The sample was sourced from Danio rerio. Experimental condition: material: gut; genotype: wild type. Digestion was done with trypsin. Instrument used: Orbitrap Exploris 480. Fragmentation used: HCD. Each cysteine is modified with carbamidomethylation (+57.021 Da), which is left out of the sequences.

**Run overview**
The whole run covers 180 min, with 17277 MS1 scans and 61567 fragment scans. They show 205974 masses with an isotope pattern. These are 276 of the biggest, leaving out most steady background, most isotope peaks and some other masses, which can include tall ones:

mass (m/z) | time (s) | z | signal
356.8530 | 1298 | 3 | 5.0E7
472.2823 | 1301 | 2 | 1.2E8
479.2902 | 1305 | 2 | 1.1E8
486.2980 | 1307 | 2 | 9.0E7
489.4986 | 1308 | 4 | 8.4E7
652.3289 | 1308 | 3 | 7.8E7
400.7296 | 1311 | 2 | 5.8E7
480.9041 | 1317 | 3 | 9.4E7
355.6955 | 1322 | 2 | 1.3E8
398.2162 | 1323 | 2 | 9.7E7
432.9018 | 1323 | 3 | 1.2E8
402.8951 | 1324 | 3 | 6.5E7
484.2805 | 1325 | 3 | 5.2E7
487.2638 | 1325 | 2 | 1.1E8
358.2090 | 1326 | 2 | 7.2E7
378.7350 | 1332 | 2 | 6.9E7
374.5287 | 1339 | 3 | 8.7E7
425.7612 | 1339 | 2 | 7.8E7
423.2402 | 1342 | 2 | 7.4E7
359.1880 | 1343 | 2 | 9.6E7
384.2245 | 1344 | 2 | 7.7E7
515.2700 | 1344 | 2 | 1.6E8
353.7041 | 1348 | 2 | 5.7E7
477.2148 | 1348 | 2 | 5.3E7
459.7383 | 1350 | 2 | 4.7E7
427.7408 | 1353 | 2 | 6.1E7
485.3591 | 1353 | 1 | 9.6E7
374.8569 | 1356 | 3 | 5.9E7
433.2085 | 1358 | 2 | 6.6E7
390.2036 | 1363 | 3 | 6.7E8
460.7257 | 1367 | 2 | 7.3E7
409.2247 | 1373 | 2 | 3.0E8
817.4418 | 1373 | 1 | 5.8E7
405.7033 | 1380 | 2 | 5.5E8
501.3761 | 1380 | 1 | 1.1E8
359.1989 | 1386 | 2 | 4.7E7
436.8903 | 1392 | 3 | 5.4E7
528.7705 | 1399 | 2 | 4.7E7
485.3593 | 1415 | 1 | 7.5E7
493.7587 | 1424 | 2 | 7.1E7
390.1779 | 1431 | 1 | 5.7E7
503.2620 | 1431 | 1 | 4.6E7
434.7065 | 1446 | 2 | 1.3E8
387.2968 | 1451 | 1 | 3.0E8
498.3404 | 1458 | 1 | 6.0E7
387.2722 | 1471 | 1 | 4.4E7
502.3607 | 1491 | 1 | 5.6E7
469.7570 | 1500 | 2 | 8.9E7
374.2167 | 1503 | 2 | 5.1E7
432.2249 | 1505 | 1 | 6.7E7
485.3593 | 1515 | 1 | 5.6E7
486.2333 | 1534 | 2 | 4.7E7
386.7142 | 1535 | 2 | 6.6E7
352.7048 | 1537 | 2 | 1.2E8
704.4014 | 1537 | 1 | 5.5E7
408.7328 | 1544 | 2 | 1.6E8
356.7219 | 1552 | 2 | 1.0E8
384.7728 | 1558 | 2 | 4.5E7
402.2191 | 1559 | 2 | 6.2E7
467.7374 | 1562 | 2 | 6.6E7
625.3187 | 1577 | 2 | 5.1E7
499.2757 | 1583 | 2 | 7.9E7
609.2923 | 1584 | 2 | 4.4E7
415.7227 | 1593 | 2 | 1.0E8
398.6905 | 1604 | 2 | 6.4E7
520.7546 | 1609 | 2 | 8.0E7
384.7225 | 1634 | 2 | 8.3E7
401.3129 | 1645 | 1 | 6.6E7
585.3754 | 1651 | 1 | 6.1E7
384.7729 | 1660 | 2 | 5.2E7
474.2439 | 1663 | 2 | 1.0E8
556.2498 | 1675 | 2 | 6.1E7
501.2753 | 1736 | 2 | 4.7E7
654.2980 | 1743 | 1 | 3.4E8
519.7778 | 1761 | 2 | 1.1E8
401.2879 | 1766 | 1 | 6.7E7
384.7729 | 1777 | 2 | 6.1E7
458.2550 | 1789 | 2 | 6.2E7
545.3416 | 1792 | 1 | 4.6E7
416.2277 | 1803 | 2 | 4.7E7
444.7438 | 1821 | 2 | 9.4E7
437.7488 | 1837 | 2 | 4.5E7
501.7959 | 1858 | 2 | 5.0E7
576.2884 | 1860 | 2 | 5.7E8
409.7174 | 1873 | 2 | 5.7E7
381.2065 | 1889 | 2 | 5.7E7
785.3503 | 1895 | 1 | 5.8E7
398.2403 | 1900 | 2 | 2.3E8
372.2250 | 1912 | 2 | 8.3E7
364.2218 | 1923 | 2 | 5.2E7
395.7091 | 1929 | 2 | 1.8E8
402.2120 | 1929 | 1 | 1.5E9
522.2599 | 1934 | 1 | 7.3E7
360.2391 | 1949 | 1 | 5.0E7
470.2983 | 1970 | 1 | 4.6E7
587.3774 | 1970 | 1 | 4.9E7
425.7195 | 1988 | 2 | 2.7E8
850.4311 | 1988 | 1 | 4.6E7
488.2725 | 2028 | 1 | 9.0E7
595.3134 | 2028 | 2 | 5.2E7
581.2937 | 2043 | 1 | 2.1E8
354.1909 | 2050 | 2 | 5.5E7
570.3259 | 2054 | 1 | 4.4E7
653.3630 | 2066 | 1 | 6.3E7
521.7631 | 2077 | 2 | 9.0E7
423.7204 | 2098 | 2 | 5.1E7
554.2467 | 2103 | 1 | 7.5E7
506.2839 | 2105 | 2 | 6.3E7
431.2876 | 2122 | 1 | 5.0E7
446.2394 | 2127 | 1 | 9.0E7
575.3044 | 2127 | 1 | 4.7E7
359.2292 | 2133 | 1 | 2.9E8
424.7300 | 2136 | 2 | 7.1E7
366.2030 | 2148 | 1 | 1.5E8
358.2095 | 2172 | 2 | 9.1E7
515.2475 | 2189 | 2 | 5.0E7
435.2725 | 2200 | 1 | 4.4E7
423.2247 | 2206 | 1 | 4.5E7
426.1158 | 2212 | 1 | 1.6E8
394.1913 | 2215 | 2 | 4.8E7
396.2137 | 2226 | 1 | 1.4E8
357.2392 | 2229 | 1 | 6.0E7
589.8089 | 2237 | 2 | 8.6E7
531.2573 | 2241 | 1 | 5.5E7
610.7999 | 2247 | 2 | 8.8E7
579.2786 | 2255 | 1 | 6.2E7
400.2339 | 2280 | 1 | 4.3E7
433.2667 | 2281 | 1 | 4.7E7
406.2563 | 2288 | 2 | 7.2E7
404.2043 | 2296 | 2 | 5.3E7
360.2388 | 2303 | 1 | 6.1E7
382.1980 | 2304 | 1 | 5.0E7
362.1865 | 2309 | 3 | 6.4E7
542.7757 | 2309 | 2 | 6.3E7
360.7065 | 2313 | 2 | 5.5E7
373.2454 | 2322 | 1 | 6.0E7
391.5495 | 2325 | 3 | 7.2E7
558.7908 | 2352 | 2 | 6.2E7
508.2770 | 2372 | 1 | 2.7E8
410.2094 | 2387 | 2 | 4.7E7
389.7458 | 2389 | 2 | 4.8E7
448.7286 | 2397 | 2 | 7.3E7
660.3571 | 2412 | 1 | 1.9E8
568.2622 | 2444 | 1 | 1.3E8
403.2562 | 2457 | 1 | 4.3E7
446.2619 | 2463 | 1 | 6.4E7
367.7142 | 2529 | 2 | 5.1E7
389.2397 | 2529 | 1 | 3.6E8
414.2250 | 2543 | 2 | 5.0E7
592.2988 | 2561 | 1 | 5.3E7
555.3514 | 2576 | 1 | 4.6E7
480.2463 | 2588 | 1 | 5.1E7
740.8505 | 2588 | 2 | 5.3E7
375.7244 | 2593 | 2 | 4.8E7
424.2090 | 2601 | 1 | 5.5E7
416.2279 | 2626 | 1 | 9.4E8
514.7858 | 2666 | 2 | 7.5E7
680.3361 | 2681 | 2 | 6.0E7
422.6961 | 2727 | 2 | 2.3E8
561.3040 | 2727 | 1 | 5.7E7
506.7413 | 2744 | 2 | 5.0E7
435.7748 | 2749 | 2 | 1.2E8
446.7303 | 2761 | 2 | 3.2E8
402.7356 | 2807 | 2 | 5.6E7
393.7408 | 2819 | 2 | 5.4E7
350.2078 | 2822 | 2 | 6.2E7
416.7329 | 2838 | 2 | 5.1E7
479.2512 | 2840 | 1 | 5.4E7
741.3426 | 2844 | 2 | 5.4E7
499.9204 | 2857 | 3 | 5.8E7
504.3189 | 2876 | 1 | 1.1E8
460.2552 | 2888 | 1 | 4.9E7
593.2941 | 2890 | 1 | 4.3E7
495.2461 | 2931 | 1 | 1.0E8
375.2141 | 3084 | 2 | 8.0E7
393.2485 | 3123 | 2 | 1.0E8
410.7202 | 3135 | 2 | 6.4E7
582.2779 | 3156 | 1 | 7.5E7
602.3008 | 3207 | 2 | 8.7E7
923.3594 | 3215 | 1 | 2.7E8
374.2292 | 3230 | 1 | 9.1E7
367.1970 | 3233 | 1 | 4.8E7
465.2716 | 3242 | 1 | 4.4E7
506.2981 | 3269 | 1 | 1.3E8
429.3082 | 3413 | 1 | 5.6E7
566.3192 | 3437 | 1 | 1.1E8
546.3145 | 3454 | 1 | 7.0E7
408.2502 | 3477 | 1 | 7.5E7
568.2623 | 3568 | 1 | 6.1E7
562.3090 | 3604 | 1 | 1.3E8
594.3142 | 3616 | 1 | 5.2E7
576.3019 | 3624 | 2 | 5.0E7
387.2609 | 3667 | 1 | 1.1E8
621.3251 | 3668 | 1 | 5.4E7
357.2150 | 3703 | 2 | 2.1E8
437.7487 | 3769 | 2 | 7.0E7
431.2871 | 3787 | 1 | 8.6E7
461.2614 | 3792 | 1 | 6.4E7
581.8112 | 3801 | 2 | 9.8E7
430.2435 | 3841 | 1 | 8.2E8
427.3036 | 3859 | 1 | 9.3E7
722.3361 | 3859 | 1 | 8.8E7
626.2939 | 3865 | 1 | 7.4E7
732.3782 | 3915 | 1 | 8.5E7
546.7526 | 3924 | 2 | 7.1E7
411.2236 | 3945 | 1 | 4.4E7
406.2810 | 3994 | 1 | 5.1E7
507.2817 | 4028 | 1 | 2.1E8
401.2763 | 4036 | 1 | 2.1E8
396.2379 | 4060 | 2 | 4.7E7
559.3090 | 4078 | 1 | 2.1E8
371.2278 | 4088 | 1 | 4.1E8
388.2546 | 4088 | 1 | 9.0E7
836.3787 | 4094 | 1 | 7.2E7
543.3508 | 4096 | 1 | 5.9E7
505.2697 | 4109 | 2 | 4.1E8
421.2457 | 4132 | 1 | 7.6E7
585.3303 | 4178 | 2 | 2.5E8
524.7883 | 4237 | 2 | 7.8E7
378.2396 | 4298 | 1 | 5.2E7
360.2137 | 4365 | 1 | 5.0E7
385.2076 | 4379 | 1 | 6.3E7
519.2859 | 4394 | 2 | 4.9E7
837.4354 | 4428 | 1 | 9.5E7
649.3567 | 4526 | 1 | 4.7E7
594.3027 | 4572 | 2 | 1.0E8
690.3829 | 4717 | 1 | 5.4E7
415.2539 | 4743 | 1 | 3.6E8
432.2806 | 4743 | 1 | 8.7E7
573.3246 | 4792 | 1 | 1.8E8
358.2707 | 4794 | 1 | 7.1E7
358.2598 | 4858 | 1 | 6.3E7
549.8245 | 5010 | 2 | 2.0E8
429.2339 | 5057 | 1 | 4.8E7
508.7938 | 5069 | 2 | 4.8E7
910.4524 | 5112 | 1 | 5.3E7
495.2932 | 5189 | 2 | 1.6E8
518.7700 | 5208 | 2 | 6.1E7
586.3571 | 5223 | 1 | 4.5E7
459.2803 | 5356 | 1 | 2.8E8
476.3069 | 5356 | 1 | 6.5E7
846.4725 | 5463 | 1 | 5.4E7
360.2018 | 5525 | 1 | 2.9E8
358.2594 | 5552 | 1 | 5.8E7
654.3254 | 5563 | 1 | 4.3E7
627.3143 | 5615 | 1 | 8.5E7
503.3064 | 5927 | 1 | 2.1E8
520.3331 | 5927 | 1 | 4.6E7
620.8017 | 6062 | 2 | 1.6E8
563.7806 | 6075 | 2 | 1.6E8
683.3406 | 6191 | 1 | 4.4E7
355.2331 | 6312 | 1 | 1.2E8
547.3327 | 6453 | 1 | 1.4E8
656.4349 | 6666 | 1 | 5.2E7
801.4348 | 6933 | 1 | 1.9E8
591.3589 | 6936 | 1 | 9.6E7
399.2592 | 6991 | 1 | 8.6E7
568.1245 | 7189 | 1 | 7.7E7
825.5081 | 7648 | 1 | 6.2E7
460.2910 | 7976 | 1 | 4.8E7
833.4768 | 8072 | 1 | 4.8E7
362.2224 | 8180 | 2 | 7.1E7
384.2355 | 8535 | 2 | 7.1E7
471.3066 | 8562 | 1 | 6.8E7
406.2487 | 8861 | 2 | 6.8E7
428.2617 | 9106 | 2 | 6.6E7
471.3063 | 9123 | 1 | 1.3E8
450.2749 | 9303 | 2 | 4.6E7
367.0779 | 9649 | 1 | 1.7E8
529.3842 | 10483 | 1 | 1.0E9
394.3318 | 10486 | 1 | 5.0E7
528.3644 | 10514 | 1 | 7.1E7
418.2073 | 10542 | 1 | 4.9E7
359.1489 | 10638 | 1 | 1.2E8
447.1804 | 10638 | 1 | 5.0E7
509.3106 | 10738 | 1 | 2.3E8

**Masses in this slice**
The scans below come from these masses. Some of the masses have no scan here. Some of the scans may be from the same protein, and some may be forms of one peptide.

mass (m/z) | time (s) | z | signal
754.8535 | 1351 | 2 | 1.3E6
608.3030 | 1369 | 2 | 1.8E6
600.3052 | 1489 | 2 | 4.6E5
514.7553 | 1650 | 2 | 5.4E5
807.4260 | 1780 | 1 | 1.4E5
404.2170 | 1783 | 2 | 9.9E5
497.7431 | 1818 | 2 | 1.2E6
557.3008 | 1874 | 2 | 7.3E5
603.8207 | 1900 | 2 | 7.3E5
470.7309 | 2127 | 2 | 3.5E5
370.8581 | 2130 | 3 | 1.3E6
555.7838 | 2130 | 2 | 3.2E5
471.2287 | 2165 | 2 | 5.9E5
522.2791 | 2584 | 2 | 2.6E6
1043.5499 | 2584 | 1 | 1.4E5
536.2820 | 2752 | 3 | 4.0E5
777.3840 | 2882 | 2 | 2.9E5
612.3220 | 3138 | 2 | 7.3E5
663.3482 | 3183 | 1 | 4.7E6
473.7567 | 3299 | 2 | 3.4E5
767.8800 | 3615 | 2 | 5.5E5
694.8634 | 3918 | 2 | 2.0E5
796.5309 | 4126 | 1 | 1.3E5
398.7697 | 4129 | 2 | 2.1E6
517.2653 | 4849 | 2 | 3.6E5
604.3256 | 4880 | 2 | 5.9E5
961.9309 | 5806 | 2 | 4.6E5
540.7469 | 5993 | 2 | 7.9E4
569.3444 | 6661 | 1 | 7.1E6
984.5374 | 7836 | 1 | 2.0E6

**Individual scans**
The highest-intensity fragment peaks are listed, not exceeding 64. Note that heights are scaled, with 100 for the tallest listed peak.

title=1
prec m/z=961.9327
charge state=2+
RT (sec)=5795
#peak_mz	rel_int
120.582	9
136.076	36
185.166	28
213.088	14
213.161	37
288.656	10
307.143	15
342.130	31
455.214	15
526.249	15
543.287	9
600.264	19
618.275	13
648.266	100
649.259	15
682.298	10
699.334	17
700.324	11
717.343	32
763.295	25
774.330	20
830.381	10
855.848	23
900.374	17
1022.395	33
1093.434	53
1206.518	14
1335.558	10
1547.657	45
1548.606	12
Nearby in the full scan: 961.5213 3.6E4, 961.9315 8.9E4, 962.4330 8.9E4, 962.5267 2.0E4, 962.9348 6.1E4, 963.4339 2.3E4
Candidate: VLYPDEIACVDPDECK
Probability: 99%
Interpreted peaks: [(136.076, "imm. Y"), (185.166, "a2"), (213.088, "PD internal"), (213.161, "b2"), (307.143, "y2"), (342.130, "PDE internal"), (455.214, "PDEI internal"), (526.249, "PDEIA internal"), (648.266, "y5"), (699.334, "b6-H2O"), (717.343, "b6"), (763.295, "y6"), (774.330, "y13++"), (855.848, "y14++"), (1022.395, "y8"), (1093.434, "y9"), (1206.518, "y10"), (1335.558, "y11"), (1547.657, "y13")]

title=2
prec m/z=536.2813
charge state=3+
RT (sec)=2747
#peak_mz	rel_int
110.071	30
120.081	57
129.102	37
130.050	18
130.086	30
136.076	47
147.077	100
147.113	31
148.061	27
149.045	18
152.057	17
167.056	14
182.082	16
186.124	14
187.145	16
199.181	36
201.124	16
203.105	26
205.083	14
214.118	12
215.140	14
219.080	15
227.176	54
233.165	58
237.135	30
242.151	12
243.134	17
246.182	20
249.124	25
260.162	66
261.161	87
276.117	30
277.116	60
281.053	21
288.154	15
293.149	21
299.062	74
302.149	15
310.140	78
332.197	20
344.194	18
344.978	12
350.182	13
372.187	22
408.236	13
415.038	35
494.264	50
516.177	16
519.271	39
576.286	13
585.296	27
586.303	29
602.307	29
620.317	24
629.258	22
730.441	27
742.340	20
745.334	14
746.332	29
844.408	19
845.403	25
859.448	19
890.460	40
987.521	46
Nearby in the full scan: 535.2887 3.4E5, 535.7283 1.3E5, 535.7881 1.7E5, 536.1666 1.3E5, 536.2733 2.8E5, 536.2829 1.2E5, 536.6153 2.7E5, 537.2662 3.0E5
Candidate: VHGPQTPCEEILVK
Probability: 99%
Interpreted peaks: [(110.071, "imm. H"), (129.102, "y1-H2O"), (130.086, "y1-NH3"), (147.113, "y1"), (237.135, "b2"), (246.182, "y2"), (302.149, "b6-NH3++"), (350.182, "b7-H2O++"), (494.264, "y8++"), (516.177, "PCEE internal"), (519.271, "b5"), (602.307, "b6-H2O"), (620.317, "b6"), (629.258, "PCEEI internal"), (730.441, "y6"), (890.460, "y7"), (987.521, "y8")]

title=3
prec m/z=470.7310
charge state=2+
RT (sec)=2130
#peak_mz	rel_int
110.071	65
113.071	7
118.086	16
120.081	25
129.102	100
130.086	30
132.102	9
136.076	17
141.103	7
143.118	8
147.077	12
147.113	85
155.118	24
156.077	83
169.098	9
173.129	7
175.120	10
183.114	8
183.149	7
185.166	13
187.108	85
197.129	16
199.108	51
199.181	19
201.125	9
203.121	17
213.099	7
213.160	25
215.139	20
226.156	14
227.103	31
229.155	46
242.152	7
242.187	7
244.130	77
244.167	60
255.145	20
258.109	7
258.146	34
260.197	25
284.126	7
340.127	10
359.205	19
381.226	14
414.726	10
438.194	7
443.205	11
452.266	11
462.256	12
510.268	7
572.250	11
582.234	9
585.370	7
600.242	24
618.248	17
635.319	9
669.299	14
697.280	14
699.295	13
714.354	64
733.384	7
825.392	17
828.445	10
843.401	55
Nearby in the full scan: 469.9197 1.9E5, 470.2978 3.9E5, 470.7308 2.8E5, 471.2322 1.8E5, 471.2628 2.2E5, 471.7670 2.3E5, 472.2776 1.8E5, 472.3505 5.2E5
Candidate: PEGFEHPK
Probability: 99%
Interpreted peaks: [(110.071, "imm. H"), (120.081, "imm. F"), (129.102, "y1-H2O"), (130.086, "y1-NH3"), (147.113, "y1"), (199.108, "a2"), (226.156, "y2-H2O"), (227.103, "b2"), (244.167, "y2"), (284.126, "b3"), (381.226, "y3"), (510.268, "y4"), (714.354, "y6"), (825.392, "y7-H2O"), (843.401, "y7")]

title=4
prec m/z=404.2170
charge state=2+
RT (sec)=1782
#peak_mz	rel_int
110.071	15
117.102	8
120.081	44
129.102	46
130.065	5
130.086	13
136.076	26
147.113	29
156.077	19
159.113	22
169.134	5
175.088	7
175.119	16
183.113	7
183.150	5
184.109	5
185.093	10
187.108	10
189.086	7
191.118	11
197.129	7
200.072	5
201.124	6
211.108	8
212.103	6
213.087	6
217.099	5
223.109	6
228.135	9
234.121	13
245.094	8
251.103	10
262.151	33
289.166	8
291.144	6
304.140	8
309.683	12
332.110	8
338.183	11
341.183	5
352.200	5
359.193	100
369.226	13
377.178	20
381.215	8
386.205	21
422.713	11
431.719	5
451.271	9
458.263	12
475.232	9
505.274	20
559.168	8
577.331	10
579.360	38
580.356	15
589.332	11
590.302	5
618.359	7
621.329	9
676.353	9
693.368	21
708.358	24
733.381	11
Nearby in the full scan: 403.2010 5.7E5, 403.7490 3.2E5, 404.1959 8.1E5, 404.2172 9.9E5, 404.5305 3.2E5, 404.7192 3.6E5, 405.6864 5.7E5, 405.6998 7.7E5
Candidate: VSYVPDK
Probability: 98%
Interpreted peaks: [(129.102, "y1-H2O"), (130.086, "y1-NH3"), (136.076, "imm. Y"), (147.113, "y1"), (159.113, "a2"), (187.108, "b2"), (341.183, "y3-H2O"), (359.193, "y3"), (458.263, "y4"), (621.329, "y5"), (708.358, "y6")]

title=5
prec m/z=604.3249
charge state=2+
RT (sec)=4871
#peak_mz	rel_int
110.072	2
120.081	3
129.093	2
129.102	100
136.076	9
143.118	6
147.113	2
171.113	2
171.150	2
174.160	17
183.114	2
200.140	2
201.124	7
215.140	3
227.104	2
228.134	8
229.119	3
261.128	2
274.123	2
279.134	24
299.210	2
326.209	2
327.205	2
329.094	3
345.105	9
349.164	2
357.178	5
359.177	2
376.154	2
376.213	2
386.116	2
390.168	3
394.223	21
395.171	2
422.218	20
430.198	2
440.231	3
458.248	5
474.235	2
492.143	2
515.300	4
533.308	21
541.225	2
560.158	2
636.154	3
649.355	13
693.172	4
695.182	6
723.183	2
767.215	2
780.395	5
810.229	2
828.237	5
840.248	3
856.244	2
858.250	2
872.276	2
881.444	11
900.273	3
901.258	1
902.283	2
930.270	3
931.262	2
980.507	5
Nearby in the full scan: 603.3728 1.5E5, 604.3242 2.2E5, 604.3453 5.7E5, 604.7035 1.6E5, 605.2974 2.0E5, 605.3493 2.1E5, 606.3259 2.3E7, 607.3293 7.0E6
Candidate: AGVVTMPEYLK
Probability: 85%
Interpreted peaks: [(129.102, "y1-H2O"), (136.076, "imm. Y"), (147.113, "y1"), (200.140, "a3"), (228.134, "b3"), (299.210, "a4"), (327.205, "b4"), (649.355, "y5"), (780.395, "y6"), (881.444, "y7"), (980.507, "y8")]

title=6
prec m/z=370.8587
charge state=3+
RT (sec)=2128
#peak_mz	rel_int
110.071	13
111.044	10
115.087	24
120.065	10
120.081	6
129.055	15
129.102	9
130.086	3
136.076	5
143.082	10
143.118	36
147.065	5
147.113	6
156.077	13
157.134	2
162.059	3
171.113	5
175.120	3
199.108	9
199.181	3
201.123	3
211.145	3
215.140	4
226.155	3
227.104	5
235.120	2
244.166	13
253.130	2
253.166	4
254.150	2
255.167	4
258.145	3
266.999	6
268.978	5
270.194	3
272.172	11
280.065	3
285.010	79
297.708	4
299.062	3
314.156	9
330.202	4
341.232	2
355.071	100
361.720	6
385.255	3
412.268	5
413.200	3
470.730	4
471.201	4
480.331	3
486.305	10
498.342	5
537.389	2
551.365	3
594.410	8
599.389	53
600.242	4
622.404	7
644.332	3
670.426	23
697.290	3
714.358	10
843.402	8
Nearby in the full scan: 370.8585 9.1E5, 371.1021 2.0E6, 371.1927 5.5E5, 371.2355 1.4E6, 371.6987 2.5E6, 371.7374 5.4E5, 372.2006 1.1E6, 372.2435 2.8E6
Relative to scan 3, the neutral mass is about 170.11 Da heavier. Shared peaks include scan 3's y1, y2, y6 and y7.
Candidate: GLPEGFEHPK
Probability: 99%
Interpreted peaks: [(110.071, "imm. H"), (120.081, "imm. F"), (129.102, "y1-H2O"), (130.086, "y1-NH3"), (143.118, "a2"), (147.113, "y1"), (171.113, "b2"), (226.155, "y2-H2O"), (244.166, "y2"), (314.156, "y8+++"), (413.200, "y7-H2O++"), (470.730, "y8++"), (714.358, "y6"), (843.402, "y7")]

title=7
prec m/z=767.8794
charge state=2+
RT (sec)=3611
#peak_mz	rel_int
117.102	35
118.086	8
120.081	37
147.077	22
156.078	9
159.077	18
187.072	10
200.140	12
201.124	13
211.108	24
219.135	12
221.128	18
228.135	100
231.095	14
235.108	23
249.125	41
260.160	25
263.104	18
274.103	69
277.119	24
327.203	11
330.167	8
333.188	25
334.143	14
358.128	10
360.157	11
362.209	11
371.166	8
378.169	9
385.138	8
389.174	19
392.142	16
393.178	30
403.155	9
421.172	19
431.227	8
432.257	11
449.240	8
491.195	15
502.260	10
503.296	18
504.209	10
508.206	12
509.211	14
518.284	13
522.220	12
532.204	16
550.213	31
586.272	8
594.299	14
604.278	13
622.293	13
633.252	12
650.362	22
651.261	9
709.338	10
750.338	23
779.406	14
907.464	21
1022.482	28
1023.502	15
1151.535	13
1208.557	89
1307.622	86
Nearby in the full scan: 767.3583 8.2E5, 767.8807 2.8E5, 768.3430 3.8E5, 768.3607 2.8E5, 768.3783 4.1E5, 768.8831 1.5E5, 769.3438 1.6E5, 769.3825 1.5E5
Candidate: VQVGEDQEFAVGTR
Probability: 99%
Interpreted peaks: [(120.081, "imm. F"), (200.140, "a2"), (211.108, "b2-NH3"), (228.135, "b2"), (327.203, "b3"), (333.188, "y3"), (432.257, "y4"), (503.296, "y5"), (650.362, "y6"), (709.338, "y13-H2O++"), (779.406, "y7"), (907.464, "y8"), (1022.482, "y9"), (1151.535, "y10"), (1208.557, "y11"), (1307.622, "y12")]

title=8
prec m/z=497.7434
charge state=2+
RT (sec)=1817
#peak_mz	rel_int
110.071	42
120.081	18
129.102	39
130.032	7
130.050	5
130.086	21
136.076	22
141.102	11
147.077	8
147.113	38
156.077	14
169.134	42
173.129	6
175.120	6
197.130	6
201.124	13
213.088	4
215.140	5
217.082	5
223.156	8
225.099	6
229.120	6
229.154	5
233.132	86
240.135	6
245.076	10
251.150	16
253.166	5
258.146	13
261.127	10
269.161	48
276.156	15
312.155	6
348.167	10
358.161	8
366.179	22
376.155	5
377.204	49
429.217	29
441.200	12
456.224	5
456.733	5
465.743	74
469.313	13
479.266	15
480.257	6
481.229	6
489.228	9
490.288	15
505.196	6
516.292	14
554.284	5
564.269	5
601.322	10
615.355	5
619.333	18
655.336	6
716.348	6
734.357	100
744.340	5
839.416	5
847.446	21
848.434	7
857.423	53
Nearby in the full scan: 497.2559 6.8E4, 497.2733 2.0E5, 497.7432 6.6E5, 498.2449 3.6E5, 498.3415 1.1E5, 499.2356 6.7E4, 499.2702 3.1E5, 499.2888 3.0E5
Candidate: M(ox)IDEITEK
Probability: 99%
Interpreted peaks: [(129.102, "y1-H2O"), (130.086, "y1-NH3"), (147.113, "y1"), (197.130, "b2-CH4SO"), (233.132, "a2"), (258.146, "y2-H2O"), (261.127, "b2"), (276.156, "y2"), (312.155, "b3-CH4SO"), (358.161, "IDE internal"), (376.155, "b3"), (377.204, "y3"), (441.200, "b4-CH4SO"), (465.743, "precursor-CH4SO++"), (489.228, "precursor-NH3++"), (490.288, "y4"), (505.196, "b4"), (554.284, "b5-CH4SO"), (601.322, "y5-H2O"), (619.333, "y5"), (655.336, "b6-CH4SO"), (716.348, "y6-H2O"), (734.357, "y6"), (847.446, "y7")]

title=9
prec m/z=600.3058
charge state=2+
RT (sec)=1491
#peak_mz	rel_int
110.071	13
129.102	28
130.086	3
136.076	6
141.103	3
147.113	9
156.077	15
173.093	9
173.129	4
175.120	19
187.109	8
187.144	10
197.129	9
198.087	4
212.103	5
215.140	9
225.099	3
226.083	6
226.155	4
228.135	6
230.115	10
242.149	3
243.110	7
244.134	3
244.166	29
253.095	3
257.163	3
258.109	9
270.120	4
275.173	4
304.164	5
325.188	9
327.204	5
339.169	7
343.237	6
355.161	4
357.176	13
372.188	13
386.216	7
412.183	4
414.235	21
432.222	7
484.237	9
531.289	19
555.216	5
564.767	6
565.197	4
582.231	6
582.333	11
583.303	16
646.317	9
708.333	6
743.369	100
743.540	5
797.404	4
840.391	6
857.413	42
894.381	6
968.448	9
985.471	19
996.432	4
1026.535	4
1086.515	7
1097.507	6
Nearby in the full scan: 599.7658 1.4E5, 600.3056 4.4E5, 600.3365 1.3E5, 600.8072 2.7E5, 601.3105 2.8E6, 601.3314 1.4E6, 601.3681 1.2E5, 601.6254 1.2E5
Candidate: LTQNPDVQER
Probability: 99%
Interpreted peaks: [(175.120, "y1"), (187.144, "a2"), (197.129, "b2-H2O"), (212.103, "NP internal"), (215.140, "b2"), (228.135, "VQ internal"), (230.115, "TQ internal"), (243.110, "QN internal"), (258.109, "QE internal"), (304.164, "y2"), (325.188, "b3-H2O"), (339.169, "VQE-H2O internal"), (357.176, "VQE internal"), (372.188, "y6++"), (432.222, "y3"), (484.237, "y8-H2O++"), (531.289, "y4"), (646.317, "y5"), (743.369, "y6"), (840.391, "y7-NH3"), (857.413, "y7"), (968.448, "y8-NH3"), (985.471, "y8"), (1086.515, "y9")]

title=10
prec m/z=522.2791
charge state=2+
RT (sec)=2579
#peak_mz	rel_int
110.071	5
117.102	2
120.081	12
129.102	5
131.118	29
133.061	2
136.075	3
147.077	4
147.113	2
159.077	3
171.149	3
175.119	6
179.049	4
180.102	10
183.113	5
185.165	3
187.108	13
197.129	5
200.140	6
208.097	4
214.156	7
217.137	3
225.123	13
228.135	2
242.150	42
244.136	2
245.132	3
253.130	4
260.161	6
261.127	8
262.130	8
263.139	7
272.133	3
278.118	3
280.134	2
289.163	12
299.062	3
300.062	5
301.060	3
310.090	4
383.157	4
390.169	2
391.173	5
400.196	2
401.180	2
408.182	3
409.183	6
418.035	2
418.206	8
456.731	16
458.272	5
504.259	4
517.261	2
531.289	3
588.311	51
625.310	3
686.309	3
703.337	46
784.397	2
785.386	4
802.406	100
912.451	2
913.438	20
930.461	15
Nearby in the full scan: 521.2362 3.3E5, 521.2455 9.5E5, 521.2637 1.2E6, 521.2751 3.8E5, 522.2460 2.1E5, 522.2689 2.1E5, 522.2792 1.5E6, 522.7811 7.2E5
Candidate: IQVDGLENR
Probability: 99%
Interpreted peaks: [(175.119, "y1"), (200.140, "QV-CO internal"), (214.156, "a2"), (225.123, "b2-NH3"), (228.135, "QV internal"), (242.150, "b2"), (272.133, "y2-NH3"), (289.163, "y2"), (400.196, "y3-H2O"), (401.180, "y3-NH3"), (418.206, "y3"), (456.731, "y8-H2O++"), (531.289, "y4"), (588.311, "y5"), (686.309, "y6-NH3"), (703.337, "y6"), (784.397, "y7-H2O"), (785.386, "y7-NH3"), (802.406, "y7"), (912.451, "y8-H2O"), (913.438, "y8-NH3"), (930.461, "y8")]

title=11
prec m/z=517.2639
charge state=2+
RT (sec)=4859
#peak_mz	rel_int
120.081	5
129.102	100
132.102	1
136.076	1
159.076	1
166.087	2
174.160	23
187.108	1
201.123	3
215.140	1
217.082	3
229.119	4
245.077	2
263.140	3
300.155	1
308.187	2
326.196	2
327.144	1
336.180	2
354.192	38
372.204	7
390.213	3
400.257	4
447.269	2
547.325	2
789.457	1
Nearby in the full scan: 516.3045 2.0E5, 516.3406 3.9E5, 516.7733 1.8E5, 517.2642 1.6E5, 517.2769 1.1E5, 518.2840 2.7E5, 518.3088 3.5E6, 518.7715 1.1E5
Candidate: DEEIFPGVK
Probability: 65%
Interpreted peaks: [(120.081, "imm. F"), (129.102, "y1-H2O"), (217.082, "a2"), (245.077, "b2"), (400.257, "y4"), (547.325, "y5"), (789.457, "y7")]

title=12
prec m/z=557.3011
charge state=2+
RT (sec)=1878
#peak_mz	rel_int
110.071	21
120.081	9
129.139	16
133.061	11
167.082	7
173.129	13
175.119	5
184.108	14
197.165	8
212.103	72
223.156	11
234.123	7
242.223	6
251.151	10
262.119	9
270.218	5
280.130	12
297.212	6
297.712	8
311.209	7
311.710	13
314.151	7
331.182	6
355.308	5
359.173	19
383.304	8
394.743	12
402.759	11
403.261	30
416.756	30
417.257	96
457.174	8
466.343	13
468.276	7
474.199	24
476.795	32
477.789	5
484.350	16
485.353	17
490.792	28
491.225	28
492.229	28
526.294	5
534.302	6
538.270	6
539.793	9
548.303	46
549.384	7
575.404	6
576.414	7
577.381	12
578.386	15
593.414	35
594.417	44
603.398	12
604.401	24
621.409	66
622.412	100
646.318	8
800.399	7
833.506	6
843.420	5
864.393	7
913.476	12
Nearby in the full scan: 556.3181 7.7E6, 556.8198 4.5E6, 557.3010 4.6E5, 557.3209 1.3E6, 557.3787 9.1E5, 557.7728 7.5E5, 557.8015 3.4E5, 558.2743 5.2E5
Candidate: unidentified

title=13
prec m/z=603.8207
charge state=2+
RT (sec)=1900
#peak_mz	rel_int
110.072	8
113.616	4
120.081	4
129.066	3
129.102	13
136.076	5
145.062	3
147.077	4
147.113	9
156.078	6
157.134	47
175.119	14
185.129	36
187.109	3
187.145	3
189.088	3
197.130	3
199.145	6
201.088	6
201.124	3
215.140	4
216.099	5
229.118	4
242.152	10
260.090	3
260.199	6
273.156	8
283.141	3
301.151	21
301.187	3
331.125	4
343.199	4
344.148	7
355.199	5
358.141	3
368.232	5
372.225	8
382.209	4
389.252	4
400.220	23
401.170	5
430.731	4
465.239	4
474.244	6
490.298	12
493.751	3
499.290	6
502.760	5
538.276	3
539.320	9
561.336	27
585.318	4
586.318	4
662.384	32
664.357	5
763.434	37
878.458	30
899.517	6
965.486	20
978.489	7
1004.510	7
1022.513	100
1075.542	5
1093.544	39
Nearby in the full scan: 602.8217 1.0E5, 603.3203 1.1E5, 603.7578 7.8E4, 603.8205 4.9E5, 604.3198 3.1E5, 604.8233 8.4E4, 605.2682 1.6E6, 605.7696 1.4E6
Candidate: LAGSDTTATTIR
Probability: 99%
Interpreted peaks: [(129.066, "AG internal"), (145.062, "GS internal"), (157.134, "a2"), (175.119, "y1"), (185.129, "b2"), (187.145, "TI-CO internal"), (197.130, "TI-H2O internal"), (215.140, "TI internal"), (216.099, "AGS internal"), (242.152, "b3"), (260.090, "GSD internal"), (331.125, "AGSD internal"), (372.225, "y3-NH3"), (389.252, "y3"), (430.731, "y8-H2O++"), (474.244, "y9-H2O++"), (490.298, "y4"), (502.760, "y10-H2O++"), (538.276, "y11-H2O++"), (561.336, "y5"), (662.384, "y6"), (763.434, "y7"), (878.458, "y8"), (965.486, "y9"), (1004.510, "y10-H2O"), (1022.513, "y10"), (1075.542, "y11-H2O"), (1093.544, "y11")]

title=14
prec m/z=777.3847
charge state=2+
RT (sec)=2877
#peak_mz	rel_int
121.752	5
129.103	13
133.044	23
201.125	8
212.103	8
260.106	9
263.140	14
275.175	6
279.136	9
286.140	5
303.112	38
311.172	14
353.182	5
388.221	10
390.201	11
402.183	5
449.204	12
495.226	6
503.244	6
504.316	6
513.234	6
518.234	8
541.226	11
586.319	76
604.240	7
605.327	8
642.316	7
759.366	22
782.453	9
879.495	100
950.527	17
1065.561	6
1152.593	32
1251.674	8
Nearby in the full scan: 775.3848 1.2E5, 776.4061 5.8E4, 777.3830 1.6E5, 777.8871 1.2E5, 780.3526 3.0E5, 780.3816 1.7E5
Candidate: AACVSDAPPVPVDQK
Probability: 99%
Interpreted peaks: [(129.103, "y1-H2O"), (133.044, "imm. C(cam)"), (260.106, "CV internal"), (275.175, "y2"), (303.112, "b3"), (390.201, "y3"), (402.183, "b4"), (586.319, "y5"), (604.240, "b6"), (605.327, "PPVPVD internal"), (782.453, "y7"), (879.495, "y8"), (950.527, "y9"), (1065.561, "y10"), (1152.593, "y11"), (1251.674, "y12")]

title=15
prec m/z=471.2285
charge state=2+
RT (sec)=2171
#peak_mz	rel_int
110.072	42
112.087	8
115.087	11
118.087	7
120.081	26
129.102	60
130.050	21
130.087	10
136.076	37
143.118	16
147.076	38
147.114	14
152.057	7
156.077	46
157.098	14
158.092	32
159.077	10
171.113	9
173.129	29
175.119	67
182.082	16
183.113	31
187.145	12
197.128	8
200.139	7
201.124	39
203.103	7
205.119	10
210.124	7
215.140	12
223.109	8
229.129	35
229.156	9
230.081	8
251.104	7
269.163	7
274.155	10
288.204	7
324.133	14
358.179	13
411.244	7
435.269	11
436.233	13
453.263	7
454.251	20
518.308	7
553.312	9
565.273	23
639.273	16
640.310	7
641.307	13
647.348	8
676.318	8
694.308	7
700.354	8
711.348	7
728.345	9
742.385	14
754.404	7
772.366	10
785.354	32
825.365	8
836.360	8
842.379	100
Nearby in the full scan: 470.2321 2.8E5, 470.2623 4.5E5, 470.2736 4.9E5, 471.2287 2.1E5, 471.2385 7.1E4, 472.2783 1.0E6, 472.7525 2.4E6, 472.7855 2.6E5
Candidate: VGGYENFR
Probability: 99%
Interpreted peaks: [(112.087, "imm. R-NH3"), (120.081, "imm. F"), (129.102, "a2"), (136.076, "imm. Y"), (157.098, "b2"), (158.092, "y1-NH3"), (175.119, "y1"), (436.233, "y3"), (565.273, "y4"), (728.345, "y5"), (785.354, "y6"), (825.365, "y7-NH3"), (842.379, "y7")]

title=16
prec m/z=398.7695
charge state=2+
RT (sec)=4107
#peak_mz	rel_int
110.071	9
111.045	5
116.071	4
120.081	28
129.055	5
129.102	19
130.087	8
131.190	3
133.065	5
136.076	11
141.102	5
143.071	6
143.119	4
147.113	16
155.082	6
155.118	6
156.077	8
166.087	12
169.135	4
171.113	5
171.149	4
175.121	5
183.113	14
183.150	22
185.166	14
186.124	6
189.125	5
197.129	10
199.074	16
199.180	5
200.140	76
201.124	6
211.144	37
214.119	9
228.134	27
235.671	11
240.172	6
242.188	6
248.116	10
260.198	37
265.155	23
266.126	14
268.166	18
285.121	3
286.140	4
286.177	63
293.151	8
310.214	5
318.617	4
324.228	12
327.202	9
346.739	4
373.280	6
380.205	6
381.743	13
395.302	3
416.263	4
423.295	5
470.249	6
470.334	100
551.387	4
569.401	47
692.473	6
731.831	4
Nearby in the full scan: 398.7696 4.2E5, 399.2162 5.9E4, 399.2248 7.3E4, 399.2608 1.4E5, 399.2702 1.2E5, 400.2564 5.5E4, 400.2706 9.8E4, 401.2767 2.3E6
Candidate: NLVPIIK
Probability: 95%
Interpreted peaks: [(129.102, "y1-H2O"), (130.087, "y1-NH3"), (147.113, "y1"), (200.140, "a2"), (228.134, "b2"), (235.671, "y4++"), (242.188, "y2-H2O"), (260.198, "y2"), (310.214, "LVP internal"), (324.228, "PII internal"), (327.202, "b3"), (373.280, "y3"), (423.295, "LVPI internal"), (470.334, "y4"), (569.401, "y5")]

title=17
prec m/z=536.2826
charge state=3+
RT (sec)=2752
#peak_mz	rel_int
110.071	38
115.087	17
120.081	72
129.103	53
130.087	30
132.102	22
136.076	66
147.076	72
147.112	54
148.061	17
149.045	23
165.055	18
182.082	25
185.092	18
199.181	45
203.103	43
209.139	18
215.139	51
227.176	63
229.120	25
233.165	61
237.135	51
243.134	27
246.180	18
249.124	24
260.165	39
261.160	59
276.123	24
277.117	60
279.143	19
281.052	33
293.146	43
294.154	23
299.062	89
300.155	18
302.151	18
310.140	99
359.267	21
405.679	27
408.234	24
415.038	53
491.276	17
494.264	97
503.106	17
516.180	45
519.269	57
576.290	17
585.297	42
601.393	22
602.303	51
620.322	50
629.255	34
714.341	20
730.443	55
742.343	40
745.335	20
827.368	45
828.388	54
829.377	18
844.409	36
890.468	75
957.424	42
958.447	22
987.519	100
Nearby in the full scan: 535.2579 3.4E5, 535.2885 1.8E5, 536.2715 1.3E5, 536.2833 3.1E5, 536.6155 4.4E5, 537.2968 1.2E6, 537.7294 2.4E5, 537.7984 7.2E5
The same precursor as scan 2 and at about the same time. Shared peaks include scan 2's b5, b6, y1, y2, y6, y7, y8 and y8++.
Candidate: VHGPQTPCEEILVK
Probability: 99%
Interpreted peaks: [(110.071, "imm. H"), (129.103, "y1-H2O"), (130.087, "y1-NH3"), (147.112, "y1"), (209.139, "a2"), (237.135, "b2"), (246.180, "y2"), (294.154, "b3"), (302.151, "b6-NH3++"), (359.267, "y3"), (491.276, "a5"), (494.264, "y8++"), (516.180, "PCEE internal"), (519.269, "b5"), (601.393, "y5"), (602.303, "b6-H2O"), (620.322, "b6"), (730.443, "y6"), (742.343, "PCEEIL internal"), (890.468, "y7"), (987.519, "y8")]

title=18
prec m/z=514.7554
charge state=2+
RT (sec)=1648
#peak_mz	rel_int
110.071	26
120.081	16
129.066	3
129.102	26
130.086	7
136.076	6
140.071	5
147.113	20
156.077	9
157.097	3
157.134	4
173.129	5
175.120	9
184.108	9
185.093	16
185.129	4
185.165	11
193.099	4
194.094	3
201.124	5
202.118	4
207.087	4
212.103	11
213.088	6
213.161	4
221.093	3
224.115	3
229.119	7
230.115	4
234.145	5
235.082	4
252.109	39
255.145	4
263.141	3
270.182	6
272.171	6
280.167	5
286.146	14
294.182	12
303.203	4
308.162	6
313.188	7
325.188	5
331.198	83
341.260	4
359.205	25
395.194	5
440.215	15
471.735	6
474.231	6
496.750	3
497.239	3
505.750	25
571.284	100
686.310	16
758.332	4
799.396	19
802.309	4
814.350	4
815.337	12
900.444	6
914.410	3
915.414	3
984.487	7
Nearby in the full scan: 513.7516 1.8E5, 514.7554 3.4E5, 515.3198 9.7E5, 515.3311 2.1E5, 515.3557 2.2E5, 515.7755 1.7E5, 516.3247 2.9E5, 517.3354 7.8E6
Candidate: QTLDPDSPR
Probability: 99%
Interpreted peaks: [(175.120, "y1"), (202.118, "a2"), (212.103, "b2-H2O"), (213.088, "b2-NH3"), (230.115, "b2"), (255.145, "y2-NH3"), (272.171, "y2"), (286.146, "y5++"), (325.188, "b3-H2O"), (359.205, "y3"), (440.215, "b4-H2O"), (474.231, "y4"), (505.750, "precursor-H2O++"), (571.284, "y5"), (686.310, "y6"), (799.396, "y7"), (900.444, "y8")]

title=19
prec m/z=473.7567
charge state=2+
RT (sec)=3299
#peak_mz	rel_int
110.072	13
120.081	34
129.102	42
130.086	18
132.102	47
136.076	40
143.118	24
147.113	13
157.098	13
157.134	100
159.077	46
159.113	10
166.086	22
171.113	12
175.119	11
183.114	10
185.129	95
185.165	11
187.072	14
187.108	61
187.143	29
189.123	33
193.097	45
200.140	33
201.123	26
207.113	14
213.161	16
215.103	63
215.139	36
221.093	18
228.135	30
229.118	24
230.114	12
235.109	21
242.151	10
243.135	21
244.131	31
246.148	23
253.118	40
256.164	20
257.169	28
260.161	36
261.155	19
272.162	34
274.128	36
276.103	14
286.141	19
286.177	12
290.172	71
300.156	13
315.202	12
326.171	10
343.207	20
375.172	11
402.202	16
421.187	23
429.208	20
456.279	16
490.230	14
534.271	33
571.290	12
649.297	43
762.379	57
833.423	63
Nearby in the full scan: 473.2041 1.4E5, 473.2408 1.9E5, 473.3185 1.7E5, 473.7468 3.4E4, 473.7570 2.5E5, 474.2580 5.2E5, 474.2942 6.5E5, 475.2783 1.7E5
Candidate: IALDLCNK
Probability: 99%
Interpreted peaks: [(129.102, "y1-H2O"), (130.086, "y1-NH3"), (147.113, "y1"), (157.134, "a2"), (185.129, "b2"), (244.131, "y2-NH3"), (261.155, "y2"), (300.156, "ALD internal"), (421.187, "y3"), (534.271, "y4"), (649.297, "y5"), (762.379, "y6"), (833.423, "y7")]

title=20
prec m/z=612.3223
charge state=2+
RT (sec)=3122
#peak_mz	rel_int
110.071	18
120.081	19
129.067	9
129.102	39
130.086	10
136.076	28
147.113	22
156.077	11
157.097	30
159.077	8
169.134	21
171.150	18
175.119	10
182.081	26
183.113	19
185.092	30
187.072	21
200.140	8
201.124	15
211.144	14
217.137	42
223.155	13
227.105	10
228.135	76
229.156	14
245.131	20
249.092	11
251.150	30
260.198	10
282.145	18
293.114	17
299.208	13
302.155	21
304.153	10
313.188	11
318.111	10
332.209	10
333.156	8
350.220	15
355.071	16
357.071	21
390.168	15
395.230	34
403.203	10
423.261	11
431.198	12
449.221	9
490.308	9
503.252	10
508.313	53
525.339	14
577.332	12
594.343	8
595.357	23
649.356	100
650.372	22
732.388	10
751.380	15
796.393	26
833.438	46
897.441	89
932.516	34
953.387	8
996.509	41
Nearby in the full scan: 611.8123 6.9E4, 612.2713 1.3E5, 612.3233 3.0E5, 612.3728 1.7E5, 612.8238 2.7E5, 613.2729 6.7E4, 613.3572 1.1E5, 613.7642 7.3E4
Against scan 5, this peptide measures about 15.99 Da heavier. Shared peaks include scan 5's b3, y1 and y5. Moved by the same mass: scan 5's y6 to 796.393, y7 to 897.441, y8 to 996.509.
Candidate: AGVVTM(ox)PEYLK
Probability: 99%
Interpreted peaks: [(129.067, "b2"), (129.102, "y1-H2O"), (130.086, "y1-NH3"), (136.076, "imm. Y"), (147.113, "y1"), (200.140, "a3"), (228.135, "b3"), (260.198, "y2"), (390.168, "PEY internal"), (423.261, "y3"), (449.221, "y7++"), (503.252, "PEYL internal"), (649.356, "y5"), (796.393, "y6"), (833.438, "y7-CH4SO"), (897.441, "y7"), (932.516, "y8-CH4SO"), (996.509, "y8")]

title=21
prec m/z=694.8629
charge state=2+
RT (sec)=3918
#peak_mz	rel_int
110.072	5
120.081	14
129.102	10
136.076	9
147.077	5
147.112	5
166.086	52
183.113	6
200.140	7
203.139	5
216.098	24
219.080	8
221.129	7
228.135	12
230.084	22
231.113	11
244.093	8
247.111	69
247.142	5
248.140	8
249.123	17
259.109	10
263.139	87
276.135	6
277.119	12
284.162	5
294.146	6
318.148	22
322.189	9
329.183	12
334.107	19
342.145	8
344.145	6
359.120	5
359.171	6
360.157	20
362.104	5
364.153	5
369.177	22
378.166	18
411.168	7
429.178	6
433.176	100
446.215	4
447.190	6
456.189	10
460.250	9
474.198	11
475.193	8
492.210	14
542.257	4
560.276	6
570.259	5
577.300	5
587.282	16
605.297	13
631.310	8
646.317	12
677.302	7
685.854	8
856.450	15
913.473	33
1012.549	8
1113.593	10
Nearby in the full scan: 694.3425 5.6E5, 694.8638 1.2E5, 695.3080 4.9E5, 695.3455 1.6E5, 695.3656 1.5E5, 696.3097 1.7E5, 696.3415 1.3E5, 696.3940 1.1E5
Candidate: QFTVGPLGEGGAQK
Probability: 99%
Interpreted peaks: [(120.081, "imm. F"), (129.102, "y1-H2O"), (147.112, "y1"), (248.140, "a2"), (259.109, "b2-NH3"), (276.135, "b2"), (329.183, "y3-NH3"), (359.171, "b3-H2O"), (360.157, "b3-NH3"), (460.250, "y5"), (646.317, "y7"), (685.854, "precursor-H2O++"), (856.450, "y9"), (913.473, "y10"), (1012.549, "y11"), (1113.593, "y12")]

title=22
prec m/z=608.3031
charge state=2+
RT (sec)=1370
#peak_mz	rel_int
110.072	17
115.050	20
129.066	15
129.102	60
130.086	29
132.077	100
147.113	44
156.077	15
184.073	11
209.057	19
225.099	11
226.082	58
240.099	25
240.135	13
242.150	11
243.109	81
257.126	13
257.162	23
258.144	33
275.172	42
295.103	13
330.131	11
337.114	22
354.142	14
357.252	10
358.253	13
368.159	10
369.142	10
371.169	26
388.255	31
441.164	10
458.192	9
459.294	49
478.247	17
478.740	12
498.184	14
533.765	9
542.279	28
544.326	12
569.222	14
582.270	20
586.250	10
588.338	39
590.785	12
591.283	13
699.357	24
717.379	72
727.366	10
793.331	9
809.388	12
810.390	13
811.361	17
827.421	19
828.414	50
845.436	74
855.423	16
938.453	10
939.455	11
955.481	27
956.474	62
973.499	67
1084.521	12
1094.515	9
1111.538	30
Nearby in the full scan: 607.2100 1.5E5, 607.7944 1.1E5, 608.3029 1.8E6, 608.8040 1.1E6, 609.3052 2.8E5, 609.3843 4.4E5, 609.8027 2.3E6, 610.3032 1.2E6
Candidate: NQQQEEALQK
Probability: 99%
Interpreted peaks: [(129.102, "y1-H2O"), (130.086, "y1-NH3"), (147.113, "y1"), (225.099, "b2-H2O"), (226.082, "b2-NH3"), (242.150, "LQ internal"), (243.109, "b2"), (257.126, "QQ internal"), (257.162, "y2-H2O"), (258.144, "y2-NH3"), (275.172, "y2"), (330.131, "EEA internal"), (354.142, "b3-NH3"), (371.169, "b3"), (388.255, "y3"), (458.192, "QEEA internal"), (459.294, "y4"), (478.247, "y8-H2O++"), (478.740, "y8-NH3++"), (542.279, "y9-H2O++"), (588.338, "y5"), (717.379, "y6"), (827.421, "y7-H2O"), (828.414, "y7-NH3"), (845.436, "y7"), (955.481, "y8-H2O"), (956.474, "y8-NH3"), (973.499, "y8"), (1084.521, "y9-NH3")]

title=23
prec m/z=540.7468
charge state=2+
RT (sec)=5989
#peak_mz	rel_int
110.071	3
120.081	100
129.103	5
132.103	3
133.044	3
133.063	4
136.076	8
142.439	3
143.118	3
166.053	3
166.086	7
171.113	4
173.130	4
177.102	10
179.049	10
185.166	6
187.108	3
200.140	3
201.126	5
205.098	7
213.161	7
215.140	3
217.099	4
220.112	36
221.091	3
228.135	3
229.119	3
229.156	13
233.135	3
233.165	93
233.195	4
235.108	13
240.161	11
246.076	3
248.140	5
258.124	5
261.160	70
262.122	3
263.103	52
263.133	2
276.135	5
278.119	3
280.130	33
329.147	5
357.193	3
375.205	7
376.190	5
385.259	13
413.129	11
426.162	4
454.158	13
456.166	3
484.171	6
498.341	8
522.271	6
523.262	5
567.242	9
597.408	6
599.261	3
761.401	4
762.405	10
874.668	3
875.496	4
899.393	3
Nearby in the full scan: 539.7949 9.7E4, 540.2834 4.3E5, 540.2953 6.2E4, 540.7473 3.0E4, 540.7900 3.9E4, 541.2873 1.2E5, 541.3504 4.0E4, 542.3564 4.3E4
Candidate: no reliable match

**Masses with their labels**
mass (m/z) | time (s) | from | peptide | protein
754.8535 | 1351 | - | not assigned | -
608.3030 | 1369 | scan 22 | NQQQEEALQK | bag2
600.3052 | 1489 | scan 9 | LTQNPDVQER | cyp2aa6
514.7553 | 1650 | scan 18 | QTLDPDSPR | cyp2aa6
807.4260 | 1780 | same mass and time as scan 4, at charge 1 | VSYVPDK | flnba
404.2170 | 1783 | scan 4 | VSYVPDK | flnba
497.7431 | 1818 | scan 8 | M(ox)IDEITEK | bag2
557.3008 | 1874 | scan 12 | not assigned | -
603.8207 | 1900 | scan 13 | LAGSDTTATTIR | cyp2aa6
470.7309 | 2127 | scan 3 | PEGFEHPK | sqor
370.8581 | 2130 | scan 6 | GLPEGFEHPK | sqor
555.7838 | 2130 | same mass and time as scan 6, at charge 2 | GLPEGFEHPK | sqor
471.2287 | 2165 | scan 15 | VGGYENFR | slc5a1
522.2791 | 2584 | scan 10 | IQVDGLENR | flnba
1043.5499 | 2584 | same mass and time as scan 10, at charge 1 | IQVDGLENR | flnba
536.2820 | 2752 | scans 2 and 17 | VHGPQTPCEEILVK | flnba
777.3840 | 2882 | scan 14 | AACVSDAPPVPVDQK | bag2
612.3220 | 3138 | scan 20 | AGVVTM(ox)PEYLK | slc5a1
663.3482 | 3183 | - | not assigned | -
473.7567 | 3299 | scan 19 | IALDLCNK | pla2g7
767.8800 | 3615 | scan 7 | VQVGEDQEFAVGTR | flnba
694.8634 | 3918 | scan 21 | QFTVGPLGEGGAQK | flnba
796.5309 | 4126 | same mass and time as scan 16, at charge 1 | NLVPIIK | cyp2aa6
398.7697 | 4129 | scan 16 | NLVPIIK | cyp2aa6
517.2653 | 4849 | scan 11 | DEEIFPGVK (uncertain) | pla2g7, if the peptide is right
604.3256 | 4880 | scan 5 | AGVVTMPEYLK | slc5a1
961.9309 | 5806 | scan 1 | VLYPDEIACVDPDECK | slc5a1
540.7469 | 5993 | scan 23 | not assigned | -
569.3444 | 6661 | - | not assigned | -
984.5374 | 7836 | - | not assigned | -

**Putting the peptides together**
- Scans 1, 5, 15 and 20: 3 peptides of Sodium/glucose cotransporter 1 (slc5a1, Q6NWE6). These scans cover residues 123-133, 226-233 and 334-349 of its 658 residues.
- Scans 2, 4, 7, 10, 17 and 21: 5 peptides of Filamin-B isoform X1 (flnba, A0AC58GU10). These scans cover residues 947-969, 1575-1581, 2183-2196 and 2539-2552 of its 2592 residues.
- Scans 3 and 6: 2 peptides of Sulfide:quinone oxidoreductase, mitochondrial (sqor, F1QYT2). These scans cover residues 188-197 of its 483 residues.
- Scans 8, 14 and 22: 3 peptides of BAG family molecular chaperone regulator 2 (bag2, A0A8M1PFF3). These scans cover residues 106-115, 119-126 and 143-157 of its 208 residues.
- Scans 9, 13, 16 and 18: 4 peptides of Cytochrome P450 2AA6 (cyp2aa6, A0A8M1NWJ8). These scans cover residues 226-232, 261-269, 304-315 and 321-330 of its 501 residues.